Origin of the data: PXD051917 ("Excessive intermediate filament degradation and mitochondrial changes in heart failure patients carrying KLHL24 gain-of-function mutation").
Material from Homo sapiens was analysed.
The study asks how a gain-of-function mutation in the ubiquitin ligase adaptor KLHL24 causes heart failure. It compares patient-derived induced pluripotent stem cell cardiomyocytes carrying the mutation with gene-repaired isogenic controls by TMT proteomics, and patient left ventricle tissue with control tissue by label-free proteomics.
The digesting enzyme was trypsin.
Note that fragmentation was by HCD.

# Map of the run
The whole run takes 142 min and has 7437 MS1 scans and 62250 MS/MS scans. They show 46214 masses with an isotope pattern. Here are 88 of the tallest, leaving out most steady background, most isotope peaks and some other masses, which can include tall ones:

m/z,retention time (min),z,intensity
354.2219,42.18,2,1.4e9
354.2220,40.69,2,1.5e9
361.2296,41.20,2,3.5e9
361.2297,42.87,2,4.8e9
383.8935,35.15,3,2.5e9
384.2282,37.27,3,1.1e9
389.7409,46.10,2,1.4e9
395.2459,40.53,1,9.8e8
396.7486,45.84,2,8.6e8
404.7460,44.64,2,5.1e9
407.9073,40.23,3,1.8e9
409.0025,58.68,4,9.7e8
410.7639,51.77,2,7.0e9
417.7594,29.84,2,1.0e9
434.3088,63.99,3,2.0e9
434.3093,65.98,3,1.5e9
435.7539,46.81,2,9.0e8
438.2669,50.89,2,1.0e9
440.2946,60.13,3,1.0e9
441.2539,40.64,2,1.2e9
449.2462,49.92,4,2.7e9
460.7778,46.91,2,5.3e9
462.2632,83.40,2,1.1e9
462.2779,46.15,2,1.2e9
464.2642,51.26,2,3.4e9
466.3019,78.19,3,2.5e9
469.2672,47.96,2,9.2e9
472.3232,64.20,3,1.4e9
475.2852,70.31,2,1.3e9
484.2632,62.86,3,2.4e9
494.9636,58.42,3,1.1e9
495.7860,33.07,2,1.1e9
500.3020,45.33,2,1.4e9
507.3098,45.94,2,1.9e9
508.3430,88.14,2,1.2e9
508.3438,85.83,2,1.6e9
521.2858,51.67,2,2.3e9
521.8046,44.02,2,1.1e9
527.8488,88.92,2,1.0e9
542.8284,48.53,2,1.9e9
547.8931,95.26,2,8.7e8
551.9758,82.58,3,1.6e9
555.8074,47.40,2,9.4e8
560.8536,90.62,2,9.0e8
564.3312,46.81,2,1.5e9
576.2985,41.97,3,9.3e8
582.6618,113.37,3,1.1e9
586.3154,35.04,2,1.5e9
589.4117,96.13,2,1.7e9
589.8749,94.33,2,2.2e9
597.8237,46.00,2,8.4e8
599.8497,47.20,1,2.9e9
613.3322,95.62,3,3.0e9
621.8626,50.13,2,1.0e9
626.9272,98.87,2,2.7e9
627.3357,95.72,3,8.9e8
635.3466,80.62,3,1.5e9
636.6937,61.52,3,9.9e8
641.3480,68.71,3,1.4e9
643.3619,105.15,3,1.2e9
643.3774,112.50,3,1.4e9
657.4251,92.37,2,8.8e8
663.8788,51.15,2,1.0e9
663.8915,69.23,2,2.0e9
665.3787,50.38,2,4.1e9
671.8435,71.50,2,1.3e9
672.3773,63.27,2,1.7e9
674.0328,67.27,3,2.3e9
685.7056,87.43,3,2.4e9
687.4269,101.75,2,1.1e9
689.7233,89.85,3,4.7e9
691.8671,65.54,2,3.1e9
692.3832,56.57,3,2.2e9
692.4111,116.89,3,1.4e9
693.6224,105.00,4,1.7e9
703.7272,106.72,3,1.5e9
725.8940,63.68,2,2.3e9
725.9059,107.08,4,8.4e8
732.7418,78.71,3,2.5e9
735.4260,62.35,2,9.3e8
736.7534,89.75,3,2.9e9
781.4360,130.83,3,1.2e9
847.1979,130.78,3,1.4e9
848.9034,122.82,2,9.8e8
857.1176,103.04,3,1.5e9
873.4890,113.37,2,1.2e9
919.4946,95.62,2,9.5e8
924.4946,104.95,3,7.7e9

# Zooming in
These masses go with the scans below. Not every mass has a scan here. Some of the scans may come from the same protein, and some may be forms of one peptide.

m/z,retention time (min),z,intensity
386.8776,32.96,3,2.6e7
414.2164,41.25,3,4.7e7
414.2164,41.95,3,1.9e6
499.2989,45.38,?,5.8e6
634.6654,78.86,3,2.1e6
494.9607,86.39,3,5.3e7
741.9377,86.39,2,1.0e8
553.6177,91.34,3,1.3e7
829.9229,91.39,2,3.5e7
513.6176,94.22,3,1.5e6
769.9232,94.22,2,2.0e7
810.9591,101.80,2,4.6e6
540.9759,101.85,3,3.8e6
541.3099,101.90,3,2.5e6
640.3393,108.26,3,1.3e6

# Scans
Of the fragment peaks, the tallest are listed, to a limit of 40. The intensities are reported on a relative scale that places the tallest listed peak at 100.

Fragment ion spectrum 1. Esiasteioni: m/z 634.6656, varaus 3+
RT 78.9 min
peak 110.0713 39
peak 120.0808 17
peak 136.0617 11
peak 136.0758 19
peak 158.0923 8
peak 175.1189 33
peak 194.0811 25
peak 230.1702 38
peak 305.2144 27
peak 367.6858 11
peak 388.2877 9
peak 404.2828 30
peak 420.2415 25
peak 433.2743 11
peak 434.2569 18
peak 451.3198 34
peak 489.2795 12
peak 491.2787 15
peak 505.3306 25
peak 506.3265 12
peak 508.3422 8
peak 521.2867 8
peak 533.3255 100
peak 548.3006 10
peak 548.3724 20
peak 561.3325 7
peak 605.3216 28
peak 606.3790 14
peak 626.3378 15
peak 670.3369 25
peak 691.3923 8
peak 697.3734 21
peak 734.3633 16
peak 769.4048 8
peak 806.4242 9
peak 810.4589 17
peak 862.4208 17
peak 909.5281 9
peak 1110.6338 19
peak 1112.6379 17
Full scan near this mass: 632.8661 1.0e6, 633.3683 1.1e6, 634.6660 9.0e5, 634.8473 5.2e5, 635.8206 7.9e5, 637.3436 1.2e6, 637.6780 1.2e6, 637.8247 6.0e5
Labelled peaks: 175.1189: y1 +R | 489.2795: y4 +VTN | 626.3378: y5 +H | 697.3734: y6 +A | 810.4589: y7 +L | 909.5281: y8 +V | 420.2415: b1 +(tmtpro)-D | 491.2787: b2 +A | 605.3216: b3 +N | 734.3633: b4 +E | 862.4208: b5 +Q | 158.0923: y1-NH3 | 110.0713: H immonium | 305.2144: intact tag
Assignment: (tmtpro)-DANEQMVLAHVTNR
Est. probability: 0.99
Protein: Zinc transporter 6 (SLC30A6, Q6NXT4)

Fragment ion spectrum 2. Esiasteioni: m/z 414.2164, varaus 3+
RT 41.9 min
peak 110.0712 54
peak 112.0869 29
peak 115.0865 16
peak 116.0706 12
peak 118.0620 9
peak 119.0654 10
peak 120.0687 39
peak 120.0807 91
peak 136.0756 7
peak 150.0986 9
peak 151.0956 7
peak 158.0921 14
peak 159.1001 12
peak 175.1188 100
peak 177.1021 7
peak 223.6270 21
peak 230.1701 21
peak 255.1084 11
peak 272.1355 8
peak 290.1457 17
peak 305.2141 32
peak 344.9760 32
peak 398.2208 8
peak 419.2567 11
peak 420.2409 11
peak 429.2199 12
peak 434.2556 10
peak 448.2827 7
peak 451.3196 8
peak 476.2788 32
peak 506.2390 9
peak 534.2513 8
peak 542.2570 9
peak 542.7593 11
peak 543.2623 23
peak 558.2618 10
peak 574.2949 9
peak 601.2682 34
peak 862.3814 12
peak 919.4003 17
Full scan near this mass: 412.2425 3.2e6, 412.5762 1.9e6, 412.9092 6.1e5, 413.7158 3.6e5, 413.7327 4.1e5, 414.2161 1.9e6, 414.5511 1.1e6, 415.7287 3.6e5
Labelled peaks: 175.1188: y1 +R | 290.1457: y2 +D | 223.6270: y3++ +R | 419.2567: b2 +(tmtpro)-GG | 476.2788: b3 +G | 158.0921: y1-NH3 | 272.1355: y2-H2O | 429.2199: y3-NH3 | 543.2623: y4-H2O | 601.2682: y5-NH3 | 862.3814: y8-NH3 | 448.2827: a3 | 112.0869: R-NH3 immonium | 120.0807: F immonium | 305.2141: intact tag
Assignment: (tmtpro)-GGGFGDRDR
Est. probability: 0.98
Protein: Probable ATP-dependent RNA helicase DDX17 (DDX17, Q92841)

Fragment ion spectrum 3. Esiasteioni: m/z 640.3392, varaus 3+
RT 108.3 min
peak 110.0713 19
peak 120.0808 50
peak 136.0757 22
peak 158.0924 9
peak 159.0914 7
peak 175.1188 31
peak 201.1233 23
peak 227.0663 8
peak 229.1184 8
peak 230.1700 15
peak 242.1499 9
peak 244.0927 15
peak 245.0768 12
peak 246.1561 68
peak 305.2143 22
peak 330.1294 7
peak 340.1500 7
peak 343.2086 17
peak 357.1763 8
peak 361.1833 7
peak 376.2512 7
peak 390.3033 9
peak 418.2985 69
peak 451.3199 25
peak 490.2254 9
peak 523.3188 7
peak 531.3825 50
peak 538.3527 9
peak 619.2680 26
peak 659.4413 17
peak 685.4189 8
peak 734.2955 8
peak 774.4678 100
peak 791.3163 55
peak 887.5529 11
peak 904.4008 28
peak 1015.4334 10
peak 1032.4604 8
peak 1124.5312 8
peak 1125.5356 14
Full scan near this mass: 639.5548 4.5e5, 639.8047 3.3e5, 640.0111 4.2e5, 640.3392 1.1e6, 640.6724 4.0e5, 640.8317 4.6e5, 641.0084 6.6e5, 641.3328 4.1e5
Labelled peaks: 175.1188: y1 +R | 246.1561: y2 +A | 361.1833: y3 +D | 490.2254: y4 +E | 619.2680: y5 +E | 734.2955: y6 +D | 791.3163: y7 +G | 904.4008: y8 +L | 1032.4604: y9 +Q | 418.2985: b1 +(tmtpro)-L | 531.3825: b2 +L | 659.4413: b3 +Q | 774.4678: b4 +D | 887.5529: b5 +L | 158.0924: y1-NH3 | 1015.4334: y9-NH3 | 390.3033: a1 | 201.1233: int DL-CO | 227.0663: int DE-H2O | 229.1184: int DL | 242.1499: int LQ | 244.0927: int QD | 245.0768: int DE | 357.1763: int LQD | 305.2143: intact tag
Assignment: (tmtpro)-LLQDLQLGDEEDAR
Est. probability: 0.99
Protein: Ribosome biogenesis protein BMS1 homolog (BMS1, Q14692)

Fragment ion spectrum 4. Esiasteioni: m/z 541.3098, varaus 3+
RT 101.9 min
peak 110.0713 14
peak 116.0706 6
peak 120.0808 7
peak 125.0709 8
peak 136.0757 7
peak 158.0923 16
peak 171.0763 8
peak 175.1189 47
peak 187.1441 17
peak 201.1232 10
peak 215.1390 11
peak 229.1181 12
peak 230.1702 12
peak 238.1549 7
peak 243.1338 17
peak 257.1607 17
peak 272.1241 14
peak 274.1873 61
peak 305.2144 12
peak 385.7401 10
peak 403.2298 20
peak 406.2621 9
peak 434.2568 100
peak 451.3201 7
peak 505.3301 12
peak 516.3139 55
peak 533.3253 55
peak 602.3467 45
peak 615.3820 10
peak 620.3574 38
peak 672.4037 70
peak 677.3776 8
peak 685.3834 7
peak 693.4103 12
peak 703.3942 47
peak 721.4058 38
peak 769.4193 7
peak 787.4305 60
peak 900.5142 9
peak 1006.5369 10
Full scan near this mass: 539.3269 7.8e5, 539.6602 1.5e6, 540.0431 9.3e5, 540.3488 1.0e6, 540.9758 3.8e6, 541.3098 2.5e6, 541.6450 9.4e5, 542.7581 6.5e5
Labelled peaks: 175.1189: y1 +R | 274.1873: y2 +V | 403.2298: y3 +E | 516.3139: y4 +L | 615.3820: y5 +V | 672.4037: y6 +G | 787.4305: y7 +D | 900.5142: y8 +L | 434.2568: b1 +(tmtpro)-E | 533.3253: b2 +V | 620.3574: b3 +S | 721.4058: b4 +T | 1006.5369: b7 +LDG | 158.0923: y1-NH3 | 257.1607: y2-NH3 | 769.4193: y7-H2O | 602.3467: b3-H2O | 703.3942: b4-H2O | 406.2621: a1 | 505.3301: a2 | 693.4103: a4 | 187.1441: int TL-CO | 201.1232: int LD-CO | 215.1390: int TL | 229.1181: int LD | 243.1338: int LE | 272.1241: int DGV | 305.2144: intact tag
Assignment: (tmtpro)-EVSTLDGVLEVR selected as M+1
Est. probability: 0.99
Protein: Zinc transporter 6 (SLC30A6, Q6NXT4)

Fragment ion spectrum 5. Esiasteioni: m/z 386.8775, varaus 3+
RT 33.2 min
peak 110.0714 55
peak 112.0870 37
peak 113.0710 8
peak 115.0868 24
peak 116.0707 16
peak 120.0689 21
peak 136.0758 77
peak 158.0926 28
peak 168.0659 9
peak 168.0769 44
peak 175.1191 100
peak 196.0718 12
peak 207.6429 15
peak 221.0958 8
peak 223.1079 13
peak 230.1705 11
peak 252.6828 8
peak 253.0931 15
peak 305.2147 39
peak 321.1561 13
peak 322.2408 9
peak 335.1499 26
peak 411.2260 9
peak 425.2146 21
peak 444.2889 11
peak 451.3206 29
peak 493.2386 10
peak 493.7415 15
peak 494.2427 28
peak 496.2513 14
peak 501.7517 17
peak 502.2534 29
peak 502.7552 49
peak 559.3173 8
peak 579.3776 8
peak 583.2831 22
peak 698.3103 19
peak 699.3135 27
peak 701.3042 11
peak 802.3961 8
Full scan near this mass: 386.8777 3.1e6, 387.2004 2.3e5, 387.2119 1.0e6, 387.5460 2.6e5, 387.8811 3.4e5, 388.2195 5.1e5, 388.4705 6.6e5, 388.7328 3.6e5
Labelled peaks: 175.1191: y1 +R | 425.2146: y3 +SY | 496.2513: y4 +A | 583.2831: y5 +S | 698.3103: y6 +D | 411.2260: b5++ | 158.0926: y1-NH3 | 321.1561: y2-NH3 | 559.3173: b2-NH3 | 112.0870: R-NH3 immonium | 136.0758: Y immonium | 305.2147: intact tag
Assignment: (tmtpro)-RDSASYR
Est. probability: 0.99
Protein: Probable ATP-dependent RNA helicase DDX17 (DDX17, Q92841)

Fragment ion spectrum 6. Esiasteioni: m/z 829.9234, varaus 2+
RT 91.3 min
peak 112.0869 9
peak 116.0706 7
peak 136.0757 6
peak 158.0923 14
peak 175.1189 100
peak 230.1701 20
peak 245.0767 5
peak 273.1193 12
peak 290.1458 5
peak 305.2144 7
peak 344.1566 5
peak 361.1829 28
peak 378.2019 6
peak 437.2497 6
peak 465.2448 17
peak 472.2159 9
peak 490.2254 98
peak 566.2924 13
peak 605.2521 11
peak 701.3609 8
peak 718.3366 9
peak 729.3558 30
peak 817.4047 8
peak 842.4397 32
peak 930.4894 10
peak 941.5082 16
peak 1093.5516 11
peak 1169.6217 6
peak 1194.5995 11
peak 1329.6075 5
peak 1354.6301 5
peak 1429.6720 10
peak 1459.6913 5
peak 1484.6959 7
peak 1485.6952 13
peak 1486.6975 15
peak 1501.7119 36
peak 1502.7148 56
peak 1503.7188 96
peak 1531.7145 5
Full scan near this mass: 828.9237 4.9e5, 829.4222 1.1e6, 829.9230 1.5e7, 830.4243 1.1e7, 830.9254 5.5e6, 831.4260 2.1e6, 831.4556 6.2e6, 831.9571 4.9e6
Labelled peaks: 175.1189: y1 +R | 290.1458: y2 +D | 361.1829: y3 +A | 490.2254: y4 +E | 605.2521: y5 +D | 718.3366: y6 +L | 817.4047: y7 +V | 930.4894: y8 +L | 1093.5516: y9 +Y | 1194.5995: y10 +T | 465.2448: b1 +(tmtpro)-C(cam) | 566.2924: b2 +T | 729.3558: b3 +Y | 842.4397: b4 +L | 941.5082: b5 +V | 1169.6217: b7 +LD | 158.0923: y1-NH3 | 273.1193: y2-NH3 | 344.1566: y3-NH3 | 472.2159: y4-H2O | 437.2497: a1 | 701.3609: a3 | 245.0767: int DE | 378.2019: int TYL | 112.0869: R-NH3 immonium | 136.0757: Y immonium | 305.2144: intact tag
Assignment: (tmtpro)-C(cam)TYLVLDEADR
Est. probability: 0.99
Protein: Probable ATP-dependent RNA helicase DDX17 (DDX17, Q92841)

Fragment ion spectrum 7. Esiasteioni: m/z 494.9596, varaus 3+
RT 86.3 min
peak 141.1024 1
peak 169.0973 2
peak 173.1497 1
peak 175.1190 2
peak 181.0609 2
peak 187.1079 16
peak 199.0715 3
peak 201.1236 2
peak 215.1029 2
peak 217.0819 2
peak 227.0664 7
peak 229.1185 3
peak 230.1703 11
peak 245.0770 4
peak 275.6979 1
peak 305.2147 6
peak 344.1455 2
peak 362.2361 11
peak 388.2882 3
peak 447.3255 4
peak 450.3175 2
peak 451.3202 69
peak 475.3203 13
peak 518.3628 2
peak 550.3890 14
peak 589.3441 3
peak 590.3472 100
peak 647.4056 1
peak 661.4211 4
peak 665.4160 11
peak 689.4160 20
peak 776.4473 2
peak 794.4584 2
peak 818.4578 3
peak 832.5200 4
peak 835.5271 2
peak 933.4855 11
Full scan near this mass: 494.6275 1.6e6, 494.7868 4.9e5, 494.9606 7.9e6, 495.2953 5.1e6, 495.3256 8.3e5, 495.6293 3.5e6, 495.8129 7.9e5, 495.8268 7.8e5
Labelled peaks: 451.3202: y1 +K(tmtpro) | 550.3890: y2 +V | 275.6979: y2++ | 665.4160: y3 +D | 794.4584: y4 +E | 362.2361: b1 +(tmtpro)-G | 475.3203: b2 +L | 590.3472: b3 +D | 689.4160: b4 +V | 818.4578: b5 +E | 933.4855: b6 +D | 647.4056: y3-H2O | 776.4473: y4-H2O | 447.3255: a2 | 661.4211: a4 | 187.1079: int DV-CO | 201.1236: int LD-CO | 215.1029: int DV | 217.0819: int ED-CO | 227.0664: int ED-H2O | 229.1185: int LD | 245.0770: int ED | 344.1455: int DVE | 305.2147: intact tag
Assignment: (tmtpro)-GLDVEDVK(tmtpro)
Est. probability: 0.99
Protein: Probable ATP-dependent RNA helicase DDX17 (DDX17, Q92841) (or a close relative)

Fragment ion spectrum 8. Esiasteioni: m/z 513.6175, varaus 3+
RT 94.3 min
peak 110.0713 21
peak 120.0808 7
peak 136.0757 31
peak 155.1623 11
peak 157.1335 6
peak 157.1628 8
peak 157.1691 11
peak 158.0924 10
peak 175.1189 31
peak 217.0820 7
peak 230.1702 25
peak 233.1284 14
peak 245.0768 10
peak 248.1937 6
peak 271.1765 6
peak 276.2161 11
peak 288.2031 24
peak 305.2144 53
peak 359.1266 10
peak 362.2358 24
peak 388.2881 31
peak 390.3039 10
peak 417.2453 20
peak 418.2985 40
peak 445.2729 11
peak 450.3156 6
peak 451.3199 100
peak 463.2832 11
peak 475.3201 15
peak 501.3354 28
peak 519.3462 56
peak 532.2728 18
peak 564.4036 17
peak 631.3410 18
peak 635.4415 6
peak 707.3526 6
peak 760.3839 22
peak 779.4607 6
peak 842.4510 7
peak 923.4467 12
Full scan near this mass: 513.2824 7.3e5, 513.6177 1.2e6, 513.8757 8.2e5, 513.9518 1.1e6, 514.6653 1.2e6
Labelled peaks: 175.1189: y1 +R | 288.2031: y2 +L | 417.2453: y3 +E | 532.2728: y4 +D | 631.3410: y5 +V | 760.3839: y6 +E | 923.4467: y7 +Y | 418.2985: b1 +(tmtpro)-L | 519.3462: b2 +T | 779.4607: b4 +PY | 158.0924: y1-NH3 | 271.1765: y2-NH3 | 501.3354: b2-H2O | 390.3039: a1 | 217.0820: int DE-CO | 245.0768: int DE | 136.0757: Y immonium | 305.2144: intact tag
Assignment: (tmtpro)-LTPYEVDELR
Est. probability: 0.99
Protein: Probable ATP-dependent RNA helicase DDX17 (DDX17, Q92841)

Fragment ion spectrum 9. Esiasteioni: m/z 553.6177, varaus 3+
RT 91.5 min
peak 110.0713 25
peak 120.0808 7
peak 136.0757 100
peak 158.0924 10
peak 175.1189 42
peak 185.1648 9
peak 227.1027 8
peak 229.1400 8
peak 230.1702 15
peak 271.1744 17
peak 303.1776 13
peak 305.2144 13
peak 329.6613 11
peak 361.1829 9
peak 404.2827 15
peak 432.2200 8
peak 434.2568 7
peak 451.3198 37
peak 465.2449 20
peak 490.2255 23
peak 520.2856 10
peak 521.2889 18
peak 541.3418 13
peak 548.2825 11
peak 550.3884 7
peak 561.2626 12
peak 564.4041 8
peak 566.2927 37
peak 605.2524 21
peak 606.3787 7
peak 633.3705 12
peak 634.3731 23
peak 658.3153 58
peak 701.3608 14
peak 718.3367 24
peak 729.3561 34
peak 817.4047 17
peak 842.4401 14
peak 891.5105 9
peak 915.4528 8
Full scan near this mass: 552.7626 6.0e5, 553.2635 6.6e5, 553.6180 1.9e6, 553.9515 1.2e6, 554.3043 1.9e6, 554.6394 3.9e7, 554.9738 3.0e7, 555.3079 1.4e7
Same neutral mass as scan 6, at another charge and at about the same time. Shared peaks include scan 6's b3, b4, y1, y3, y4, y5, y6 and y7.
Labelled peaks: 175.1189: y1 +R | 361.1829: y3 +AD | 490.2255: y4 +E | 605.2524: y5 +D | 718.3367: y6 +L | 817.4047: y7 +V | 465.2449: b1 +(tmtpro)-C(cam) | 566.2927: b2 +T | 729.3561: b3 +Y | 842.4401: b4 +L | 158.0924: y1-NH3 | 548.2825: b2-H2O | 701.3608: a3 | 136.0757: Y immonium | 305.2144: intact tag
Assignment: (tmtpro)-C(cam)TYLVLDEADR
Est. probability: 0.99
Protein: Probable ATP-dependent RNA helicase DDX17 (DDX17, Q92841)

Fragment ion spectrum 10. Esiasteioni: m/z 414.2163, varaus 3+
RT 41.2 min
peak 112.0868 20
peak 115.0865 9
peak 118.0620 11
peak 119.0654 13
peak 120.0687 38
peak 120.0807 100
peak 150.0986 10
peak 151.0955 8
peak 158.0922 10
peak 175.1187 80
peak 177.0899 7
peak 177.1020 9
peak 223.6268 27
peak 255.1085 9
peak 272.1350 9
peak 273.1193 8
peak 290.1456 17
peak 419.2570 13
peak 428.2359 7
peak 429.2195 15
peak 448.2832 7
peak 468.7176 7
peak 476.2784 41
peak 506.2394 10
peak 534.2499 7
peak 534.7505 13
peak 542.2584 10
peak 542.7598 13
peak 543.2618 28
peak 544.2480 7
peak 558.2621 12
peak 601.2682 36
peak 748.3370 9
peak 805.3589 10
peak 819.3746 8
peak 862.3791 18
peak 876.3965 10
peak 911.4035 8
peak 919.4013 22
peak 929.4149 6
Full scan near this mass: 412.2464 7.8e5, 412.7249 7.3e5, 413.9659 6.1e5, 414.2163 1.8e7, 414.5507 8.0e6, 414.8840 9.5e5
Same precursor as scan 2. Shared peaks include scan 2's b2, b3, y1, y2 and y3++.
Labelled peaks: 175.1187: y1 +R | 290.1456: y2 +D | 223.6268: y3++ +R | 419.2570: b2 +(tmtpro)-GG | 476.2784: b3 +G | 158.0922: y1-NH3 | 272.1350: y2-H2O | 273.1193: y2-NH3 | 428.2359: y3-H2O | 429.2195: y3-NH3 | 543.2618: y4-H2O | 544.2480: y4-NH3 | 601.2682: y5-NH3 | 748.3370: y6-NH3 | 805.3589: y7-NH3 | 862.3791: y8-NH3 | 448.2832: a3 | 112.0868: R-NH3 immonium | 120.0807: F immonium
Assignment: (tmtpro)-GGGFGDRDR
Est. probability: 0.99
Protein: Probable ATP-dependent RNA helicase DDX17 (DDX17, Q92841)

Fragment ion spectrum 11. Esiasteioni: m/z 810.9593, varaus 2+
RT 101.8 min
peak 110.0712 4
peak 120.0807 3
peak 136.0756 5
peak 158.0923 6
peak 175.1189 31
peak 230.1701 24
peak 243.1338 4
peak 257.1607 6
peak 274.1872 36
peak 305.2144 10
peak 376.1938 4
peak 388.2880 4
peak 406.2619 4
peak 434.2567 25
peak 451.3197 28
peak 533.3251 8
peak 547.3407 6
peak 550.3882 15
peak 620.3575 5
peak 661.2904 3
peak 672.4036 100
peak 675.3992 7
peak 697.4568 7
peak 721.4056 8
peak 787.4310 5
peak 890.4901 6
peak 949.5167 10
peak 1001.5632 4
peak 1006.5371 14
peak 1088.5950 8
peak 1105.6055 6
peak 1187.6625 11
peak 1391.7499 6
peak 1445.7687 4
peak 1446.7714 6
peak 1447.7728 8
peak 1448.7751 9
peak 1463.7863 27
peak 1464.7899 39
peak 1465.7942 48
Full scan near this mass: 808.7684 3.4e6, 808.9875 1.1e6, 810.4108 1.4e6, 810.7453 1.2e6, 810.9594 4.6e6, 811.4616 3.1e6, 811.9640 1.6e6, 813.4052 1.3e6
Labelled peaks: 175.1189: y1 +R | 274.1872: y2 +V | 672.4036: y6 | 787.4310: y7 +D | 1001.5632: y9 +TL | 1088.5950: y10 +S | 1187.6625: y11 +V | 434.2567: b1 +(tmtpro)-E | 533.3251: b2 +V | 620.3575: b3 +S | 721.4056: b4 +T | 949.5167: b6 +LD | 1006.5371: b7 +G | 1105.6055: b8 +V | 158.0923: y1-NH3 | 257.1607: y2-NH3 | 406.2619: a1 | 243.1338: int LE | 305.2144: intact tag
Assignment: (tmtpro)-EVSTLDGVLEVR
Est. probability: 0.99
Protein: Zinc transporter 6 (SLC30A6, Q6NXT4)

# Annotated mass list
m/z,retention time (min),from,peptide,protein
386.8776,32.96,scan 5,(tmtpro)-RDSASYR,DDX17
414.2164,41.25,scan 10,(tmtpro)-GGGFGDRDR,DDX17
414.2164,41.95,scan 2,(tmtpro)-GGGFGDRDR,DDX17
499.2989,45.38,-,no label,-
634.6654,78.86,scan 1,(tmtpro)-DANEQMVLAHVTNR,SLC30A6
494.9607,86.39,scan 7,(tmtpro)-GLDVEDVK(tmtpro),DDX17 (or a close relative)
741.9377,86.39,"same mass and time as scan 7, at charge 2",(tmtpro)-GLDVEDVK(tmtpro),DDX17 (or a close relative)
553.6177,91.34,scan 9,(tmtpro)-C(cam)TYLVLDEADR,DDX17
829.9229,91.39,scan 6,(tmtpro)-C(cam)TYLVLDEADR,DDX17
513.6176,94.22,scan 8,(tmtpro)-LTPYEVDELR,DDX17
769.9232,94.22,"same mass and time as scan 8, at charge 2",(tmtpro)-LTPYEVDELR,DDX17
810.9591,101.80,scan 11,(tmtpro)-EVSTLDGVLEVR,SLC30A6
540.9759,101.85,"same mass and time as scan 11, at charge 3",(tmtpro)-EVSTLDGVLEVR,SLC30A6
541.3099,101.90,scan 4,(tmtpro)-EVSTLDGVLEVR selected as M+1,SLC30A6
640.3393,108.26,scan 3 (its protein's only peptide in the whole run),(tmtpro)-LLQDLQLGDEEDAR,BMS1 (rests on one peptide)

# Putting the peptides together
- Scans 1, 4 and 11: 2 peptides of Zinc transporter 6 (SLC30A6, Q6NXT4). These scans cover residues 272-283 and 306-319 of its 461 residues.
- Scans 2, 5, 6, 7, 8, 9 and 10: 5 peptides of Probable ATP-dependent RNA helicase DDX17 (DDX17, Q92841). These scans cover residues 82-90, 144-153, 319-329, 481-488 and 597-603 of its 729 residues. 1 of the peptides could also come from a close relative.